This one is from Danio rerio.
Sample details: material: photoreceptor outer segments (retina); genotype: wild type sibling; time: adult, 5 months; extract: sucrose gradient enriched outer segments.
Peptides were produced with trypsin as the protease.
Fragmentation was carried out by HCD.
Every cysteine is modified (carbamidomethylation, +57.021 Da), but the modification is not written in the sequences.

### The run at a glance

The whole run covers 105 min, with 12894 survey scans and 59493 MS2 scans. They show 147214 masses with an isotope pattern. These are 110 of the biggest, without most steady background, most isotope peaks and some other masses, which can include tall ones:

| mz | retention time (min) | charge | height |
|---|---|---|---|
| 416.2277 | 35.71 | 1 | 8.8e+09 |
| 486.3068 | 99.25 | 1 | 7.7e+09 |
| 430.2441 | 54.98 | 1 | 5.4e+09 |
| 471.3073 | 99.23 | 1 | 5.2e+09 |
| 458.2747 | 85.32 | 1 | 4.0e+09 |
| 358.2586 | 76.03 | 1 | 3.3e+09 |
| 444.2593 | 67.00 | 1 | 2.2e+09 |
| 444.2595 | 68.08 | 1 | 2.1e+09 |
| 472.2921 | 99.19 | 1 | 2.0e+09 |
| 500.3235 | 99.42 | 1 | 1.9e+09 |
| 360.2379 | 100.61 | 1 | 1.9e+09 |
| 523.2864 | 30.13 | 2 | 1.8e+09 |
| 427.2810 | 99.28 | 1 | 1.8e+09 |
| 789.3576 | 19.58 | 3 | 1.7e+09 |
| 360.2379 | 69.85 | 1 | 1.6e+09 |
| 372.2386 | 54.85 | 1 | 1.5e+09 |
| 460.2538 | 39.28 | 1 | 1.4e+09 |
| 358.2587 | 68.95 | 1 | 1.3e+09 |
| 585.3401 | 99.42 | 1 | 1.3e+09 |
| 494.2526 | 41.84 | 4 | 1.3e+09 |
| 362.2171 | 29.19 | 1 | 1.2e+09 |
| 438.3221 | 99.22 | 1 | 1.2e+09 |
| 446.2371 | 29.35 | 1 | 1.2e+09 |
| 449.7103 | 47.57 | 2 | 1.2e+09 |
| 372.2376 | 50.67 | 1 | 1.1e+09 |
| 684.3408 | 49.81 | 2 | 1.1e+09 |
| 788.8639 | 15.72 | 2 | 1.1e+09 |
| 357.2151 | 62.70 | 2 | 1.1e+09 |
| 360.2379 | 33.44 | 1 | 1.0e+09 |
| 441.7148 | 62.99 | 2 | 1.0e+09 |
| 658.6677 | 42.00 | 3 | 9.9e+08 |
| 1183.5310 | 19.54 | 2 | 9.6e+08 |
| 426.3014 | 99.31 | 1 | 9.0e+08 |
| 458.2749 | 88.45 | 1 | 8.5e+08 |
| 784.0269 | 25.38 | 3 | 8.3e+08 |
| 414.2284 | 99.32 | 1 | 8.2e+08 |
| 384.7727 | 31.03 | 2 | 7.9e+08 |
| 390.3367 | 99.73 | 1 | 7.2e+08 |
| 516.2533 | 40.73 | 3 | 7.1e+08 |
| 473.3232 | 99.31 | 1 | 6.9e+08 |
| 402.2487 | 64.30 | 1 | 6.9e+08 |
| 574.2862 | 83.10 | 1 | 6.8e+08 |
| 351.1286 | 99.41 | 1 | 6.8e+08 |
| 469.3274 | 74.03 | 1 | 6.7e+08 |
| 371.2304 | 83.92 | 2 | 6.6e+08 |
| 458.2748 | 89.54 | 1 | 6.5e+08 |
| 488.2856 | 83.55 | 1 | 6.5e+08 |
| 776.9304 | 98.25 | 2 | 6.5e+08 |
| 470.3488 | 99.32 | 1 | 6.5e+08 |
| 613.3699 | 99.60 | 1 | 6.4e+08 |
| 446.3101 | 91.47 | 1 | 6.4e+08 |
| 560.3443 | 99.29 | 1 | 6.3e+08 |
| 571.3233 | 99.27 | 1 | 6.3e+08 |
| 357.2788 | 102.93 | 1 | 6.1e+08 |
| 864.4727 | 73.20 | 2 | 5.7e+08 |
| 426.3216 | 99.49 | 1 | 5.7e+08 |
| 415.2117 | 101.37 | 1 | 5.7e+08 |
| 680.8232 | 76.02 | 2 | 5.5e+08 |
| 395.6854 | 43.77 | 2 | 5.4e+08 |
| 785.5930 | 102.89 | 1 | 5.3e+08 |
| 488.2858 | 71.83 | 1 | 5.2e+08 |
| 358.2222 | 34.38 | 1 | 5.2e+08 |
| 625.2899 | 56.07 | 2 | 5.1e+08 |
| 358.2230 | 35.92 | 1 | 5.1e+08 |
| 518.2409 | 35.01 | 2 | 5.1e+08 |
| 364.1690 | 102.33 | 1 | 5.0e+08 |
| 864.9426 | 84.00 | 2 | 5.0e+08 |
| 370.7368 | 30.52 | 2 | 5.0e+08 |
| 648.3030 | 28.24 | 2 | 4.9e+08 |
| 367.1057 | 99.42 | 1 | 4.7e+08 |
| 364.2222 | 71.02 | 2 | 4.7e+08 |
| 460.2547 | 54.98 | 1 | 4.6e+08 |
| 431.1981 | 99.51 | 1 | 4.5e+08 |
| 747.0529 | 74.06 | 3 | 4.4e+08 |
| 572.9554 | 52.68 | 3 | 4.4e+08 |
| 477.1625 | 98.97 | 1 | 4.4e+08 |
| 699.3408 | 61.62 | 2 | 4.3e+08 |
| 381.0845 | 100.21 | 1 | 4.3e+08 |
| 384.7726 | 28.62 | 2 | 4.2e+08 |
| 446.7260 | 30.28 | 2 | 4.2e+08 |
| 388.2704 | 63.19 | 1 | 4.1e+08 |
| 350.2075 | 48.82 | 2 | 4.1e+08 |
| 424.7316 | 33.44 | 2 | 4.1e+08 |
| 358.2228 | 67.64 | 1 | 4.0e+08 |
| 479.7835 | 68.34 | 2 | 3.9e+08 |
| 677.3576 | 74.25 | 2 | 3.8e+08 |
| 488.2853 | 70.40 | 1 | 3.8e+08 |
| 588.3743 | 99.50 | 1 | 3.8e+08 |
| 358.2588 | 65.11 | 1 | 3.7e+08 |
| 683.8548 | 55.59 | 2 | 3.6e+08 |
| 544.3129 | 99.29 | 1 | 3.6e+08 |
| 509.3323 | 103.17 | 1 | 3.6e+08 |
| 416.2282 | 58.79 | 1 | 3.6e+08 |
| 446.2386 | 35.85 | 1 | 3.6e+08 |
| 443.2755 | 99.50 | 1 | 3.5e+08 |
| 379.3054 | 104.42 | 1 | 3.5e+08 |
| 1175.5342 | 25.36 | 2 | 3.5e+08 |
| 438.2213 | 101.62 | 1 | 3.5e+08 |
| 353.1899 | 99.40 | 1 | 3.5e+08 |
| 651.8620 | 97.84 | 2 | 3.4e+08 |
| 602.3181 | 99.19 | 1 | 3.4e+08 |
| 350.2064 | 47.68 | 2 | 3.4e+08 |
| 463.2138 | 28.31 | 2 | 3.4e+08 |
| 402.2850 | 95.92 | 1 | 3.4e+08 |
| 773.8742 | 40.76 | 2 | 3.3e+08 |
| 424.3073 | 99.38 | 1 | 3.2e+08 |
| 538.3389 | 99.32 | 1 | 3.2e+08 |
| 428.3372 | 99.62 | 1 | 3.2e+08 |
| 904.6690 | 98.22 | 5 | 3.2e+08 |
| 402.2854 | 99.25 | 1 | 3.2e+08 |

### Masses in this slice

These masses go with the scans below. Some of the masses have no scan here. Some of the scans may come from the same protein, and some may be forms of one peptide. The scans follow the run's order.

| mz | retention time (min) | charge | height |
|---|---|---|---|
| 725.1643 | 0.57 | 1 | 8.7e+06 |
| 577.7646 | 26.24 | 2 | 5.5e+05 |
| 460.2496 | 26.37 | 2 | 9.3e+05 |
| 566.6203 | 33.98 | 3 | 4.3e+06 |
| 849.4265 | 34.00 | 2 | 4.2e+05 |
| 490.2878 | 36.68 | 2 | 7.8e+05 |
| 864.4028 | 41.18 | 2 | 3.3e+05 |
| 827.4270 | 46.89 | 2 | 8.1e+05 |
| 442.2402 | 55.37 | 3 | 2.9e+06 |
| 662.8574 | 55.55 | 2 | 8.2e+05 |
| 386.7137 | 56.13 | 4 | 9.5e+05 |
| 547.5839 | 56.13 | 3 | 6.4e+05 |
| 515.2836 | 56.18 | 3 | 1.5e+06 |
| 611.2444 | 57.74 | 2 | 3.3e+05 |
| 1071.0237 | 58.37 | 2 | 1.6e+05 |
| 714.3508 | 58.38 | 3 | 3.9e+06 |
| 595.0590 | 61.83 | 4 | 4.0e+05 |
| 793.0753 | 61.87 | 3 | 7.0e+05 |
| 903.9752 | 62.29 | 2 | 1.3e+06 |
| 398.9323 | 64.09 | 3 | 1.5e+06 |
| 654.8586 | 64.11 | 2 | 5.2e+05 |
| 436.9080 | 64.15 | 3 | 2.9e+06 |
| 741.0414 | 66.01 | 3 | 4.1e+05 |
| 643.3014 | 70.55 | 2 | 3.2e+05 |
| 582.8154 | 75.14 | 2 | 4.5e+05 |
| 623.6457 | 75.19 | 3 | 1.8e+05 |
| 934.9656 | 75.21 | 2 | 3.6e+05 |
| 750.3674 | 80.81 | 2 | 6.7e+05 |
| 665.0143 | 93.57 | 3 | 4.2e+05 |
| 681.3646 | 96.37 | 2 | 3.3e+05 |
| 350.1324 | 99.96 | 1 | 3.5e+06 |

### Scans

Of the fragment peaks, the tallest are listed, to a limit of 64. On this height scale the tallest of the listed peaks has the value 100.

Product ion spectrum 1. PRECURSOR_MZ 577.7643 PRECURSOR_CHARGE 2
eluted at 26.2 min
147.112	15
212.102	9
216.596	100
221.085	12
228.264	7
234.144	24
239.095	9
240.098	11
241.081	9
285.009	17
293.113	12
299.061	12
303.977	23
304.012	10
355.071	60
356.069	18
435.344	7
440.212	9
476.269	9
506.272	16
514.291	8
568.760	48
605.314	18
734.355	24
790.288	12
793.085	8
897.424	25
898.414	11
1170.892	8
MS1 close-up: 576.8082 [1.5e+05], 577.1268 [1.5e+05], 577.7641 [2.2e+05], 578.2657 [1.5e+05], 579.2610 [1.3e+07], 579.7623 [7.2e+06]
Sequence: QEYEEEISK
Estimated confidence: very strong, 99%
Other contenders: none close
Protein: 2-oxoglutarate dehydrogenase complex component E1 isoform X1 (ogdhb, A0AC58GNM5)
Assigned peaks: y1 = 147.112; y2 = 234.144; y4 = 476.269; y5 = 605.314; y6 = 734.355; y7 = 897.424; y7-H2O++ = 440.212; b2-H2O = 240.098; b2-NH3 = 241.081; b6-H2O = 790.288; parent-H2O++ = 568.760

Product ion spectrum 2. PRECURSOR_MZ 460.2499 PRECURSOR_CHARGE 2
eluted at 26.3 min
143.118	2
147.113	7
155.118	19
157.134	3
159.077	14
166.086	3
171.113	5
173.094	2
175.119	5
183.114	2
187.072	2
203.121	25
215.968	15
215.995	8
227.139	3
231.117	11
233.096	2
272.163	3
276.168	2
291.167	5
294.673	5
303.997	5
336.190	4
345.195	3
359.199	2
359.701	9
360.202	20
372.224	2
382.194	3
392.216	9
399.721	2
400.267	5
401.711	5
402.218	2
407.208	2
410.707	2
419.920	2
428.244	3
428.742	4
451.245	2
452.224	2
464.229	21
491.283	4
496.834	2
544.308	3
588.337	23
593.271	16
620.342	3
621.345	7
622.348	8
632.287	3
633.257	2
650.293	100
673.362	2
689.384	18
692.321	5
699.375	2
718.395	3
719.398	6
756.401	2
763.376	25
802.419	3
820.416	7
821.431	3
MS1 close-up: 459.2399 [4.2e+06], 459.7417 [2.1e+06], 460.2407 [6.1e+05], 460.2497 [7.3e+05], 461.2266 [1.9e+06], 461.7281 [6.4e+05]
Sequence: VMTPVTSGK
Estimated confidence: very strong, 99%
Other contenders: none close
Protein: Dihydropyrimidinase-related protein 2 (dpysl2a, A0A8M1RM42)
Assigned peaks: y1 = 147.113; y3 = 291.167; y4 = 392.216; y5 = 491.283; y6 = 588.337; y6++ = 294.673; y7 = 689.384; y7++ = 345.195; b2 = 231.117; y7-H2O++ = 336.190; y8-H2O = 802.419; y8-H2O++ = 401.711; a2 = 203.121; parent-H2O++ = 451.245

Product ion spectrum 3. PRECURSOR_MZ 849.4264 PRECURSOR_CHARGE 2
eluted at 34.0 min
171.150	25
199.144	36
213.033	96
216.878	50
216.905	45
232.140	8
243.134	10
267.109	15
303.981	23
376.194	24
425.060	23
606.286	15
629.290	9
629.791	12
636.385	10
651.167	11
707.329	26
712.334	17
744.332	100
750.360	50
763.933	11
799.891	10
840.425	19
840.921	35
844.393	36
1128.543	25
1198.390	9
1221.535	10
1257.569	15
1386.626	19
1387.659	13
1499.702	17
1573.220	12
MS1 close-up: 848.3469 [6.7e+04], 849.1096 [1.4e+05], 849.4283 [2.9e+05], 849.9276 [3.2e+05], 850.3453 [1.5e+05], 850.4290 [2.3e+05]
Sequence: VVLEEGNLHTTEGSGR
Estimated confidence: very strong, 99%
Other contenders: none close
Protein: Dihydropyrimidinase-related protein 2 (dpysl2a, A0A8M1RM42)
Assigned peaks: y2 = 232.140; y4 = 376.194; y6 = 606.286; y7 = 707.329; y8 = 844.393; y11 = 1128.543; y12 = 1257.569; y12++ = 629.290; y13 = 1386.626; y14 = 1499.702; y14++ = 750.360; y15++ = 799.891; b2 = 199.144; a2 = 171.150; parent-H2O++ = 840.425; parent-NH3++ = 840.921; internal-LE = 243.134; y12++ 13C = 629.791

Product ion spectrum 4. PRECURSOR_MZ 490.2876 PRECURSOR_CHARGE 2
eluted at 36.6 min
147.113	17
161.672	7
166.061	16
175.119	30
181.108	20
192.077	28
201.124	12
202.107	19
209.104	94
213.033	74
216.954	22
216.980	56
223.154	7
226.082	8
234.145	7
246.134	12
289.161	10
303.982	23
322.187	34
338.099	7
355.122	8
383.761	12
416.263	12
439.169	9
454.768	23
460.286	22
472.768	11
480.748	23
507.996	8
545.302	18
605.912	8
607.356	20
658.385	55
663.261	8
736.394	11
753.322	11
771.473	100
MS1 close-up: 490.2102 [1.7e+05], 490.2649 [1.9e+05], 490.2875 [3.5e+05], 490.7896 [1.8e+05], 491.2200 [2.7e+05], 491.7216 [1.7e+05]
Sequence: AHLLELQR
Estimated confidence: very strong, 99%
Other contenders: none close
Protein: 2-oxoglutarate dehydrogenase complex component E1 isoform X1 (ogdhb, A0AC58GNM5)
Assigned peaks: y1 = 175.119; y3 = 416.263; y4 = 545.302; y5 = 658.385; y6 = 771.473; y7++ = 454.768; b2 = 209.104; b3 = 322.187; a2 = 181.108

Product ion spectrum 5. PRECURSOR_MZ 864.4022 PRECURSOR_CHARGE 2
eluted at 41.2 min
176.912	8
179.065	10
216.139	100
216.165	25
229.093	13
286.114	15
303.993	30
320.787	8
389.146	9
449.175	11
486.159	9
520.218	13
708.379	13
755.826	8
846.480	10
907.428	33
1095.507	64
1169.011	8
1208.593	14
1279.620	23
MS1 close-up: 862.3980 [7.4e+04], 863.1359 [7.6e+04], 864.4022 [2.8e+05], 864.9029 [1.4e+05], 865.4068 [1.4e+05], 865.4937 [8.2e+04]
Sequence: NNGYAISTPTNEQYR
Estimated confidence: strong, 90%
Other contenders: none close
Protein: 2-oxoisovalerate dehydrogenase subunit alpha (bckdha, Q4VBU0)
Assigned peaks: y7 = 907.428; y9 = 1095.507; y10 = 1208.593; y11 = 1279.620; b2 = 229.093; b3 = 286.114; b4 = 449.175; b5 = 520.218

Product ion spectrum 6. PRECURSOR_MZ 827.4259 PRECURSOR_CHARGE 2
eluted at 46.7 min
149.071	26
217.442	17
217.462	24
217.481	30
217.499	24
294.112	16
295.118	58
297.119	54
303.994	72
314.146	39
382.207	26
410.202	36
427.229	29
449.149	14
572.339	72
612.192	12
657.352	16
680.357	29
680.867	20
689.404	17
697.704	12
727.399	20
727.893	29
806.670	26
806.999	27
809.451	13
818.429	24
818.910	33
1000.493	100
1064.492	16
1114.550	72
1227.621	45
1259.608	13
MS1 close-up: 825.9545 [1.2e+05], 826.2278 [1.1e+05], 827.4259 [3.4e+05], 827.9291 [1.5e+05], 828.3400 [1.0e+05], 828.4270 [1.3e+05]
Sequence: QGQIINPSEDPQLSK
Estimated confidence: strong, 90%
Other contenders: none close
Protein: 2-oxoisovalerate dehydrogenase subunit alpha (bckdha, Q4VBU0)
Assigned peaks: y5 = 572.339; y9 = 1000.493; y11 = 1227.621; b3 = 314.146; b4 = 427.229; b3-NH3 = 297.119; b4-NH3 = 410.202; b10-H2O = 1064.492; parent-NH3++ = 818.910

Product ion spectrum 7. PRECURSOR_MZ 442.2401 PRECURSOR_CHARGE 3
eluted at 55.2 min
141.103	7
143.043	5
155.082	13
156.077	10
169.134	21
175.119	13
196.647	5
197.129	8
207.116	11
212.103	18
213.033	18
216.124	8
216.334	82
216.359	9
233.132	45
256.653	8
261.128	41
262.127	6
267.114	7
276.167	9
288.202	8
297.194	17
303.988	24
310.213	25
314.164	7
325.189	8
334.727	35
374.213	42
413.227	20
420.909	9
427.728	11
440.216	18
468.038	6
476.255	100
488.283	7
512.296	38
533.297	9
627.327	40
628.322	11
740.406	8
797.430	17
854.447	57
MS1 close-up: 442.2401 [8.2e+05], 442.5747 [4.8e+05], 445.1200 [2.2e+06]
Sequence: M(ox)LIPGGIDVHTR
Estimated confidence: very strong, 99%
Other contenders: none close
Protein: Dihydropyrimidinase-related protein 2 (dpysl2a, A0A8M1RM42)
Assigned peaks: y1 = 175.119; y2 = 276.167; y3 = 413.227; y3++ = 207.116; y4 = 512.296; y4++ = 256.653; y5 = 627.327; y5++ = 314.164; y6 = 740.406; y7 = 797.430; y8 = 854.447; y8++ = 427.728; y9++ = 476.255; b2 = 261.128; b3 = 374.213; b2-CH4SO = 197.129; b3-CH4SO = 310.213; a2 = 233.132; parent-CH4SO+++ = 420.909; internal-PG = 155.082; internal-PGG = 212.103; internal-IPGG = 325.189; internal-PGGID = 440.216

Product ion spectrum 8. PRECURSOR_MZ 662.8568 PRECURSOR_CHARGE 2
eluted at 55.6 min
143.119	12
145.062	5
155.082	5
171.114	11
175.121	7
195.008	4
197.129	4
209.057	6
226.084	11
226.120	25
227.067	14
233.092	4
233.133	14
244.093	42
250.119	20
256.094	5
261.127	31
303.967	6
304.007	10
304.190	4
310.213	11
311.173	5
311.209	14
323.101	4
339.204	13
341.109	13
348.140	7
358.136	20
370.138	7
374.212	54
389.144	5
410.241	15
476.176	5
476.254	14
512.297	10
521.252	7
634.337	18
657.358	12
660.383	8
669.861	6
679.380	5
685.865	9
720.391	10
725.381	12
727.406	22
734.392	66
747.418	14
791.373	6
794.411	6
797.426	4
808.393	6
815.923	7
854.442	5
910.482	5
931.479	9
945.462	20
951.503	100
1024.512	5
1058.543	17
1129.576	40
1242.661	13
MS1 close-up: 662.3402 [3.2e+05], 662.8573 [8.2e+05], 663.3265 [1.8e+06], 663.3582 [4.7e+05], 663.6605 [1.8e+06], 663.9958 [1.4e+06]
The same neutral mass as scan 7, at another charge and at about the same time. Recurring here: that scan's b2, b3, y1, y4, y7, y8 and y9++.
Sequence: M(ox)LIPGGIDVHTR
Estimated confidence: very strong, 99%
Other contenders: none close
Protein: Dihydropyrimidinase-related protein 2 (dpysl2a, A0A8M1RM42)
Assigned peaks: y1 = 175.121; y4 = 512.297; y7 = 797.426; y8 = 854.442; y9 = 951.503; y9++ = 476.254; b2 = 261.127; b3 = 374.212; b2-CH4SO = 197.129; b3-CH4SO = 310.213; a2 = 233.133
Apparently also in the isolation window: AVENYLIQM(ox)AR, charge 2, m/z 662.34; its peaks: b2 = 171.114; y4 = 521.252; y5 = 634.337; y6 = 747.418; y7 = 910.482

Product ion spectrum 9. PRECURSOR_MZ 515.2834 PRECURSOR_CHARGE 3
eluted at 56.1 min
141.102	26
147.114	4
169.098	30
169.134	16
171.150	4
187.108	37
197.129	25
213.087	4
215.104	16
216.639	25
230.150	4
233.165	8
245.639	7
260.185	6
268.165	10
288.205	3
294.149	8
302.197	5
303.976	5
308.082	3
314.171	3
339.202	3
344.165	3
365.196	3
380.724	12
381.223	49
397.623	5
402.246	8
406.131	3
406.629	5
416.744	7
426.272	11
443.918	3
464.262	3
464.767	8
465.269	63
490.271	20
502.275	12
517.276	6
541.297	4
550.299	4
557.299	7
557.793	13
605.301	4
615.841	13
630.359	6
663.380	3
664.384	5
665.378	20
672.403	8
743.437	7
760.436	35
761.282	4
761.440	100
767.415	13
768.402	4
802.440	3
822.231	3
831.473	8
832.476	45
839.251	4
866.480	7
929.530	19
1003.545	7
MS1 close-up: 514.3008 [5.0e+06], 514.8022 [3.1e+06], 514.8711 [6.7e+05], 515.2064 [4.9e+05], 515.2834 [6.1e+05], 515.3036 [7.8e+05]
Sequence: DVVVQHVHIDGLGR
Estimated confidence: very strong, 99%
Other contenders: none close
Protein: Sorting and assembly machinery component 50 homolog A (samm50a, Q803G5)
Assigned peaks: y4 = 402.246; y5 = 517.276; y6 = 630.359; y7 = 767.415; y8 = 866.480; y9 = 1003.545; y9++ = 502.275; y11++ = 615.841; y12++ = 665.378; y12+++ = 443.918; b2 = 215.104; b3 = 314.171; b5 = 541.297; y10-H2O++ = 557.299; y10-NH3++ = 557.793; a2 = 187.108; internal-VQH = 365.196; internal-VVVQ = 426.272; internal-VVQH = 464.262
Apparently also in the isolation window: VPAPLQQFK, charge 2, m/z 514.30; its peaks: y1 = 147.114; b2 = 197.129; b3 = 268.165; y4 = 550.299; y5 = 663.380; y6 = 760.436; y7 = 831.473

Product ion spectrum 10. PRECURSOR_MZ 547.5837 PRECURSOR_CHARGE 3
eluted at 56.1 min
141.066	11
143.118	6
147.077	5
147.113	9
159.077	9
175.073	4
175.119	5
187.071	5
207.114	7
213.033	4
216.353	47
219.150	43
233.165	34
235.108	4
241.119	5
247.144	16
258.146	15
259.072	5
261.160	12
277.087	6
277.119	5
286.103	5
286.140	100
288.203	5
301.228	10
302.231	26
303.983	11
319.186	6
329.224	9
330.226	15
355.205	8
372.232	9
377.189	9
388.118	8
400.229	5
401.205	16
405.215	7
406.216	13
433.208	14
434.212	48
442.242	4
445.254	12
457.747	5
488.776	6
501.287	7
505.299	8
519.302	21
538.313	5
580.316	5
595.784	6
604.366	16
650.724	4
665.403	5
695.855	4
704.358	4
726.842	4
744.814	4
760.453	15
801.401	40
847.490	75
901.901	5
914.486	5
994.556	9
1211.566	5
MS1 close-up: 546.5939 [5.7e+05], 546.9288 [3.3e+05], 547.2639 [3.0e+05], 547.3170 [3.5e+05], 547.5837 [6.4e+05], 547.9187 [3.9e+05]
Sequence: SSFEEM(ox)LPGTHFSR
Estimated confidence: strong, 90%
Other contenders: none close
Protein: 2-oxoglutarate dehydrogenase complex component E1 isoform X1 (ogdhb, A0AC58GNM5)
Assigned peaks: y1 = 175.119; y7 = 801.401; y7++ = 401.205; y8 = 914.486; y8++ = 457.747; y10++ = 595.784; b2 = 175.073; a2 = 147.077
Apparently also in the isolation window: VFSGVVSTGLK, charge 2, m/z 547.32; its peaks: y1 = 147.113; b2 = 247.144; y5 = 505.299; y6 = 604.366; y8 = 760.453; y9 = 847.490; y10 = 994.556

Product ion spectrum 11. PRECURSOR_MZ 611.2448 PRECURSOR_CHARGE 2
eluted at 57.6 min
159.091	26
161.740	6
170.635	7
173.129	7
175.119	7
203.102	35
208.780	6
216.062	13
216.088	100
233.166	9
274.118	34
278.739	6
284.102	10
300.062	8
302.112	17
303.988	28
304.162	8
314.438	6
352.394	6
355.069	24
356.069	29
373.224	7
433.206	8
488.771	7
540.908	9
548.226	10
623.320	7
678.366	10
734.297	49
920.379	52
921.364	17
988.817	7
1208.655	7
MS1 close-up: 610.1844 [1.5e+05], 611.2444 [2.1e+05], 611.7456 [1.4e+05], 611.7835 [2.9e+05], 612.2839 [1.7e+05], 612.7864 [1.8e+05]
Sequence: DWWGEDEER
Estimated confidence: very strong, 99%
Other contenders: none close
Protein: 2-oxoisovalerate dehydrogenase subunit alpha (bckdha, Q4VBU0)
Assigned peaks: y1 = 175.119; y2 = 304.162; y3 = 433.206; y4 = 548.226; y6 = 734.297; y7 = 920.379; b2 = 302.112; b2-H2O = 284.102; a2 = 274.118; imm. W = 159.091

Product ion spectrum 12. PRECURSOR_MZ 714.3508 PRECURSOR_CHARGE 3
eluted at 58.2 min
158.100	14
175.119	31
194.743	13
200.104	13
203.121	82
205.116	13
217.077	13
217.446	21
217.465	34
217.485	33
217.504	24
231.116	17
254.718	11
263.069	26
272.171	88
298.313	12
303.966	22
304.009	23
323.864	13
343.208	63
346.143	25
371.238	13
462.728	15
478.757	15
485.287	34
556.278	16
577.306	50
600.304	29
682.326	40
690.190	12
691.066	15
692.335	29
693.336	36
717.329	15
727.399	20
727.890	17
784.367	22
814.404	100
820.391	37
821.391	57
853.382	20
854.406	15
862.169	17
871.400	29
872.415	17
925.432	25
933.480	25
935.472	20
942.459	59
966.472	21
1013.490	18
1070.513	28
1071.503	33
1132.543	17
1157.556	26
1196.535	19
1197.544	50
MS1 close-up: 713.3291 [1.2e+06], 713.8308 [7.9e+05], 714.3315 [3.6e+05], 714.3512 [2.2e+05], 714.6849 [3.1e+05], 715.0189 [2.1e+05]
Sequence: NLHQSGFSLSGAQVDDNVPR
Estimated confidence: very strong, 99%
Other contenders: none close
Protein: Dihydropyrimidinase-related protein 2 (dpysl2a, A0A8M1RM42)
Assigned peaks: y1 = 175.119; y2 = 272.171; y3 = 371.238; y4 = 485.287; y5 = 600.304; y7 = 814.404; y8 = 942.459; y9 = 1013.490; y10 = 1070.513; y11 = 1157.556; b7 = 784.367; b8 = 871.400; b10 = 1071.503; y8-NH3 = 925.432; y8-H2O++ = 462.728; b8-H2O = 853.382; b9-H2O = 966.472
Apparently also in the isolation window: MVDM(ox)LQDSFPAR, charge 2, m/z 713.33; its peaks: b2 = 231.116; y3 = 343.208; b3 = 346.143; y5 = 577.306; y6 = 692.335; y7 = 820.391

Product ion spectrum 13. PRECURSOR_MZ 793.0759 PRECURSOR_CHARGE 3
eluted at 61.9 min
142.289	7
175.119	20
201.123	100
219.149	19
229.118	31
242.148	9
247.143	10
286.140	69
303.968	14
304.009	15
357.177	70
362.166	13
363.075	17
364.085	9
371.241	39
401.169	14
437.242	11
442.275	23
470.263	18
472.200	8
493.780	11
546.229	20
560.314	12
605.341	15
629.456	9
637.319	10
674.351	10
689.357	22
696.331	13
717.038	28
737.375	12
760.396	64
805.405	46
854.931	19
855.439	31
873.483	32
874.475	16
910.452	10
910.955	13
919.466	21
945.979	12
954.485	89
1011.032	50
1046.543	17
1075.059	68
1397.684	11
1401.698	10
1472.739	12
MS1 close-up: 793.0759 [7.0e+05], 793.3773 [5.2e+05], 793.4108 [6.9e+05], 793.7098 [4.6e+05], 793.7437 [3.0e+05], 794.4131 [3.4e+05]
Sequence: DLGAIAQVHAENGDIIAEEQKR
Estimated confidence: very strong, 99%
Other contenders: none close
Protein: Dihydropyrimidinase-related protein 2 (dpysl2a, A0A8M1RM42)
Assigned peaks: y1 = 175.119; y4 = 560.314; y5 = 689.357; y6 = 760.396; y7 = 873.483; y7++ = 437.242; y8++ = 493.780; y12 = 1401.698; y13 = 1472.739; y14++ = 805.405; y15++ = 854.931; y17++ = 954.485; y18++ = 1011.032; y19++ = 1046.543; y20++ = 1075.059; y20+++ = 717.038; b2 = 229.118; b3 = 286.140; b4 = 357.177; b5 = 470.263; b14++ = 696.331; y16-NH3++ = 910.452; y17-NH3++ = 945.979; a2 = 201.123; internal-LGA = 242.148; y15++ 13C = 855.439; y16-NH3++ 13C = 910.955

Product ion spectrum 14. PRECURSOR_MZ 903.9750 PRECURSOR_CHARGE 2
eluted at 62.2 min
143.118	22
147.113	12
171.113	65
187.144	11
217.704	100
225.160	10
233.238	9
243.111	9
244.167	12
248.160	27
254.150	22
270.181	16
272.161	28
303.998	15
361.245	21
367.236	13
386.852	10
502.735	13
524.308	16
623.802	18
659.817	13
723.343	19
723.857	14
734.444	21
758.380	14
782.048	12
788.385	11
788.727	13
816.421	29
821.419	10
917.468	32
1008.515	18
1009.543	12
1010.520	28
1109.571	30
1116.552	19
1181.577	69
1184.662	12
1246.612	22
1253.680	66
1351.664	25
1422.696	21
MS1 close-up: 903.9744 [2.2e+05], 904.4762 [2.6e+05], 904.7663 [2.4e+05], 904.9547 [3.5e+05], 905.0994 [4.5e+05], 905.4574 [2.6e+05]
Sequence: AVTIANQTNCPLYITK
Estimated confidence: very strong, 99%
Other contenders: none close
Protein: Dihydropyrimidinase-related protein 2 (dpysl2a, A0A8M1RM42)
Assigned peaks: y1 = 147.113; y2 = 248.160; y3 = 361.245; y4 = 524.308; y6 = 734.444; y8 = 1008.515; y9 = 1109.571; y11 = 1351.664; y12 = 1422.696; b2 = 171.113; b3 = 272.161; b3-H2O = 254.150; b4-H2O = 367.236; a2 = 143.118; a3 = 244.167

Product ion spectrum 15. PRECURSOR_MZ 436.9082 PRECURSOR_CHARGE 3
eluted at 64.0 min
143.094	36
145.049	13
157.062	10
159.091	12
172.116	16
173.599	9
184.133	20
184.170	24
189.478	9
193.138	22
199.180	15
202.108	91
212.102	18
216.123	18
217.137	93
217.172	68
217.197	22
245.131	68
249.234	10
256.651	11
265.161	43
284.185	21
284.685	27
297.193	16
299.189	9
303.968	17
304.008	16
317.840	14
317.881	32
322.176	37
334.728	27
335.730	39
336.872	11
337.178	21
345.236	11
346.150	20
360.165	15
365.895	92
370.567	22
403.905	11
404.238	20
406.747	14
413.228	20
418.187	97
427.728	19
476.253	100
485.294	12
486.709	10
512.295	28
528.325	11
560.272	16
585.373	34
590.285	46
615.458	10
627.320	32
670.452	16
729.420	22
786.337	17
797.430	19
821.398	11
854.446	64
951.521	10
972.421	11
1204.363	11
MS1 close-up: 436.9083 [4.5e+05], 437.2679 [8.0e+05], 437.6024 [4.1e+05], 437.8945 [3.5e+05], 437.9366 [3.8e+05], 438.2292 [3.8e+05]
Compared with scan 7, this peptide measures about 16.00 Da lighter. Recurring here: that scan's y3, y4++, y5, y8, y8++ and y9++. Moved by the same mass: that scan's b2 to 245.131.
Sequence: MLIPGGIDVHTR
Estimated confidence: very strong, 99%
Other contenders: none close
Protein: Dihydropyrimidinase-related protein 2 (dpysl2a, A0A8M1RM42)
Assigned peaks: y3 = 413.228; y4++ = 256.651; y5 = 627.320; y8 = 854.446; y8++ = 427.728; y9++ = 476.253; y9+++ = 317.840; b2 = 245.131; b5 = 512.295; b8 = 797.430; a2 = 217.137; internal-PGG = 212.102

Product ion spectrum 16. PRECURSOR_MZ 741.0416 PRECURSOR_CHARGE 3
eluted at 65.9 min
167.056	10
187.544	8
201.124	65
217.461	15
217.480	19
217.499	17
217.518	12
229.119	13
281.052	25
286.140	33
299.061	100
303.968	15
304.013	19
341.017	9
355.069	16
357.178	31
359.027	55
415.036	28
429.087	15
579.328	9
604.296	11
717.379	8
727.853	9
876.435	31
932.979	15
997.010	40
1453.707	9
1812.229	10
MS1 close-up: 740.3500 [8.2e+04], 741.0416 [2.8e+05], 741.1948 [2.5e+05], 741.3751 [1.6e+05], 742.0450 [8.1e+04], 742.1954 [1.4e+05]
Against scan 13, this peptide measures about 156.10 Da lighter. Recurring here: that scan's b2, b3 and b4. Shifted by that mass, divided by the ion's charge: scan 13's y6 to 604.296 (y5 here), y7 to 717.379 (y6 here), y17++ to 876.435 (y16++ here), y18++ to 932.979 (y17++ here), y20++ to 997.010 (y19++ here).
Sequence: DLGAIAQVHAENGDIIAEEQK
Estimated confidence: strong, 90%
Other contenders: none close
Protein: Dihydropyrimidinase-related protein 2 (dpysl2a, A0A8M1RM42)
Assigned peaks: y5 = 604.296; y6 = 717.379; y13 = 1453.707; y16++ = 876.435; y17++ = 932.979; y19++ = 997.010; b2 = 229.119; b3 = 286.140; b4 = 357.178; a2 = 201.124

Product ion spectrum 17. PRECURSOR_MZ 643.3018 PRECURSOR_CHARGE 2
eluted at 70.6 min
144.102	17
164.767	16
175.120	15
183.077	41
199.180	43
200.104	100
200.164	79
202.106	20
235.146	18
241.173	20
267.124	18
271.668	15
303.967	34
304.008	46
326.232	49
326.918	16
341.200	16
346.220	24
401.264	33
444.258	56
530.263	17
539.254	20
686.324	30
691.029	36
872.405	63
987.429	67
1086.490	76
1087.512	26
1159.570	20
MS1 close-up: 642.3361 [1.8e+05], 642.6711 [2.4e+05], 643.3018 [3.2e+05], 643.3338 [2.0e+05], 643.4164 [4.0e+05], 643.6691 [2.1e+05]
Sequence: AQVDWFSNYR
Estimated confidence: very strong, 99%
Other contenders: none close
Protein: Mitochondrial inner membrane protease ATP23 homolog (atp23, A4IGF3)
Assigned peaks: y1 = 175.120; y4 = 539.254; y5 = 686.324; y6 = 872.405; y7 = 987.429; y8 = 1086.490; b2 = 200.104; b2-NH3 = 183.077

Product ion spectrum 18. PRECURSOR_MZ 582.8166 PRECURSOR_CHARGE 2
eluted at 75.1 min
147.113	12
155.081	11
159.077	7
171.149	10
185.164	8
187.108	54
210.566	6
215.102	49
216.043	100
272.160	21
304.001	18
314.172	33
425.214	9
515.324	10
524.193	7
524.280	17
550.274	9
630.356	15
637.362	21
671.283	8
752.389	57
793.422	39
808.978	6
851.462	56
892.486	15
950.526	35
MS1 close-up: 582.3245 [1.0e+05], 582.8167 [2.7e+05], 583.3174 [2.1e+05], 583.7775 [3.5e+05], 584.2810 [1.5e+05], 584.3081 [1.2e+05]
Sequence: DVVVDLVSYR
Estimated confidence: very strong, 99%
Other contenders: none close
Protein: 2-oxoglutarate dehydrogenase complex component E1 isoform X1 (ogdhb, A0AC58GNM5)
Assigned peaks: y3 = 425.214; y4 = 524.280; y5 = 637.362; y6 = 752.389; y7 = 851.462; y8 = 950.526; b2 = 215.102; b3 = 314.172; a2 = 187.108

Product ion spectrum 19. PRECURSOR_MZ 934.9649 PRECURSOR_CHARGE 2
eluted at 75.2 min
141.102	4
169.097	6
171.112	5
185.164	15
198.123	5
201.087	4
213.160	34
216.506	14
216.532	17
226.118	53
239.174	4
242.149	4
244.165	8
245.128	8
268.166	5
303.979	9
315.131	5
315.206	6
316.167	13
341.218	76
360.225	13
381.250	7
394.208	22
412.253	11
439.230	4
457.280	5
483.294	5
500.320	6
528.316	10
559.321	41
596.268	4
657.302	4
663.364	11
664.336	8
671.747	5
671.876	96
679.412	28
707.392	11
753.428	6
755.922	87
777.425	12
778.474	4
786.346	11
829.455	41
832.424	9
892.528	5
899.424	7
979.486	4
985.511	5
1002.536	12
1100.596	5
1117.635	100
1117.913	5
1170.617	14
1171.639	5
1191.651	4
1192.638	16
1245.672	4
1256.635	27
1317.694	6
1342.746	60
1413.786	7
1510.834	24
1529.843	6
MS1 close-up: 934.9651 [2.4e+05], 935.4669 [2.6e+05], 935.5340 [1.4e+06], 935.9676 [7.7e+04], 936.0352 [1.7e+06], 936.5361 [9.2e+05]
Sequence: AVAENQPFLIEAM(ox)TYR
Estimated confidence: strong, 90%
Other contenders: none close
Protein: 2-oxoisovalerate dehydrogenase subunit alpha (bckdha, Q4VBU0)
Assigned peaks: y3 = 439.230; y5 = 657.302; y6 = 786.346; y7 = 899.424; y10 = 1256.635; b2 = 171.112; b3 = 242.149; y10-CH4SO = 1192.638; b6-NH3 = 596.268
Apparently also in the isolation window: VLFPAPQPQNVPVAAPPK, charge 2, m/z 935.53; its peaks: b2 = 213.160; y2 = 244.165; y3 = 341.218; b3 = 360.225; y4 = 412.253; b4 = 457.280; y5 = 483.294; b5 = 528.316; y7 = 679.412; b7 = 753.428; y9 = 892.528; y11 = 1117.635; b11 = 1191.651; y13 = 1342.746; y14 = 1413.786; y15 = 1510.834; b15 = 1529.843

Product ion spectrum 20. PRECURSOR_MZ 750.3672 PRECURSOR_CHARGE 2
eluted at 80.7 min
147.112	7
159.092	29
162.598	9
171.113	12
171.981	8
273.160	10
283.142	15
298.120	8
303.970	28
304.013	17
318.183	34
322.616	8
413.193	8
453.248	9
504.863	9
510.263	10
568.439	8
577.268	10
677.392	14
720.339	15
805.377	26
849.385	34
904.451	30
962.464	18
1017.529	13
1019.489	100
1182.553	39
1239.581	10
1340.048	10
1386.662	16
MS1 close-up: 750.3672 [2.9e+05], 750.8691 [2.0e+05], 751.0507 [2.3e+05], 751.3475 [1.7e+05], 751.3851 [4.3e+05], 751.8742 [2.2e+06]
Sequence: LGFYGLEETDLDK
Estimated confidence: very strong, 99%
Other contenders: none close
Protein: 2-oxoglutarate dehydrogenase complex component E1 isoform X1 (ogdhb, A0AC58GNM5)
Assigned peaks: y1 = 147.112; y6 = 720.339; y7 = 849.385; y8 = 962.464; y9 = 1019.489; y10 = 1182.553; y12 = 1386.662; b2 = 171.113; b3 = 318.183

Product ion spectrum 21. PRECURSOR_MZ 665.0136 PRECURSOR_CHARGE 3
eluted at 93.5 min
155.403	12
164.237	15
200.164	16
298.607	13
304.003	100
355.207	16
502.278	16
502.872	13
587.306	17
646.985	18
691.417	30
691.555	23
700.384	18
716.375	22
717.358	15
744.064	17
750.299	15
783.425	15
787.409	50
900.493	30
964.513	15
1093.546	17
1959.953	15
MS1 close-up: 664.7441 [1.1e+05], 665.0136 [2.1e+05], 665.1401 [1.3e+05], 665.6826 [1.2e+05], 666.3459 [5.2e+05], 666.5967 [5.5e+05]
Sequence: TKEDILTYEIADVFHAK
Estimated confidence: very strong, 99%
Other contenders: none close
Protein: Sorting and assembly machinery component 50 homolog A (samm50a, Q803G5)
Assigned peaks: y3 = 355.207; y4 = 502.278; y6 = 716.375; y7 = 787.409; y8 = 900.493; b5 = 587.306; b6 = 700.384; b8 = 964.513; b9 = 1093.546; b7-H2O = 783.425

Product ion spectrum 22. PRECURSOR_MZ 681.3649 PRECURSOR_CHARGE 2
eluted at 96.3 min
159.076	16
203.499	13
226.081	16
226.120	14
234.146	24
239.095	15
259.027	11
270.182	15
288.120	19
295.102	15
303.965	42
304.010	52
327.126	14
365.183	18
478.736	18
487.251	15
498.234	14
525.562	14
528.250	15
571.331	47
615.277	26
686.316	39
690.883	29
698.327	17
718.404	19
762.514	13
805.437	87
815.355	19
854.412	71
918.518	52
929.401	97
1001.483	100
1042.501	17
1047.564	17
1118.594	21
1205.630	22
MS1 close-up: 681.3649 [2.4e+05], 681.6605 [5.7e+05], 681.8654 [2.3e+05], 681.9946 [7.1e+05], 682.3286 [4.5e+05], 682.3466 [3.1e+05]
Sequence: GVSAEISFPIWR
Estimated confidence: very strong, 99%
Other contenders: none close
Protein: Sorting and assembly machinery component 50 homolog A (samm50a, Q803G5)
Assigned peaks: y4 = 571.331; y5 = 718.404; y6 = 805.437; y7 = 918.518; y8 = 1047.564; y9 = 1118.594; y10 = 1205.630; b3-H2O = 226.120; internal-SAE = 288.120

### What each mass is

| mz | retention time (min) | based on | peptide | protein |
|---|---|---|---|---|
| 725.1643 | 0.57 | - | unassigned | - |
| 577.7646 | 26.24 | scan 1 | QEYEEEISK | ogdhb |
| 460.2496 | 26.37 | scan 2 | VMTPVTSGK | dpysl2a |
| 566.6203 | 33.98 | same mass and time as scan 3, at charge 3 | VVLEEGNLHTTEGSGR | dpysl2a |
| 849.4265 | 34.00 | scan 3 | VVLEEGNLHTTEGSGR | dpysl2a |
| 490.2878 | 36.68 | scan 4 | AHLLELQR | ogdhb |
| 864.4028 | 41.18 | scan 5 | NNGYAISTPTNEQYR | bckdha |
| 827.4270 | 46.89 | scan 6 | QGQIINPSEDPQLSK | bckdha |
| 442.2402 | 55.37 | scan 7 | M(ox)LIPGGIDVHTR | dpysl2a |
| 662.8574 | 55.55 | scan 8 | M(ox)LIPGGIDVHTR | dpysl2a |
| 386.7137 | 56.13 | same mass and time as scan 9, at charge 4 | DVVVQHVHIDGLGR | samm50a |
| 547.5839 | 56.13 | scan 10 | SSFEEM(ox)LPGTHFSR | ogdhb |
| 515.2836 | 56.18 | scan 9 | DVVVQHVHIDGLGR | samm50a |
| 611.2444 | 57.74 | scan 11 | DWWGEDEER | bckdha |
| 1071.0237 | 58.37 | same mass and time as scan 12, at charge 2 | NLHQSGFSLSGAQVDDNVPR | dpysl2a |
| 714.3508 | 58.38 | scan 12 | NLHQSGFSLSGAQVDDNVPR | dpysl2a |
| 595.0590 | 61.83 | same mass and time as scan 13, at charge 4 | DLGAIAQVHAENGDIIAEEQKR | dpysl2a |
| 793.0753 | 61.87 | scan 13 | DLGAIAQVHAENGDIIAEEQKR | dpysl2a |
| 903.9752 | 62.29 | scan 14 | AVTIANQTNCPLYITK | dpysl2a |
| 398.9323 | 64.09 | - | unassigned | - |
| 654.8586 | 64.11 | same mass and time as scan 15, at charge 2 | MLIPGGIDVHTR | dpysl2a |
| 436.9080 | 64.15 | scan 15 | MLIPGGIDVHTR | dpysl2a |
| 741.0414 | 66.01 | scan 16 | DLGAIAQVHAENGDIIAEEQK | dpysl2a |
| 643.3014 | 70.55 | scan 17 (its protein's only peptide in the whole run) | AQVDWFSNYR | atp23 (rests on one peptide) |
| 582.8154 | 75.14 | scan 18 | DVVVDLVSYR | ogdhb |
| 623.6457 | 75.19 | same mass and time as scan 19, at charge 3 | AVAENQPFLIEAM(ox)TYR | bckdha |
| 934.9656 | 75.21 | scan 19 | AVAENQPFLIEAM(ox)TYR | bckdha |
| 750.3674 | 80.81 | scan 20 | LGFYGLEETDLDK | ogdhb |
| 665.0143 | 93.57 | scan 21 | TKEDILTYEIADVFHAK | samm50a |
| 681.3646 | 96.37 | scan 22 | GVSAEISFPIWR | samm50a |
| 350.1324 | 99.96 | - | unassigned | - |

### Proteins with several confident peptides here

- Scans 1, 4, 10, 18 and 20: 5 peptides of 2-oxoglutarate dehydrogenase complex component E1 isoform X1 (ogdhb, A0AC58GNM5). These scans cover residues 173-185, 501-510, 554-562, 870-883 and 1001-1008 of its 1023 residues.
- Scans 2, 3, 7, 8, 12, 13, 14, 15 and 16: 7 peptides of Dihydropyrimidinase-related protein 2 (dpysl2a, A0A8M1RM42). These scans cover residues 65-76, 191-212, 240-255, 453-468, 513-521 and 534-553 of its 573 residues.
- Scans 5, 6, 11 and 19: 4 peptides of 2-oxoisovalerate dehydrogenase subunit alpha (bckdha, Q4VBU0). These scans cover residues 86-100, 267-281, 318-333 and 373-381 of its 446 residues.
- Scans 9, 21 and 22: 3 peptides of Sorting and assembly machinery component 50 homolog A (samm50a, Q803G5). These scans cover residues 44-74 and 210-221 of its 469 residues.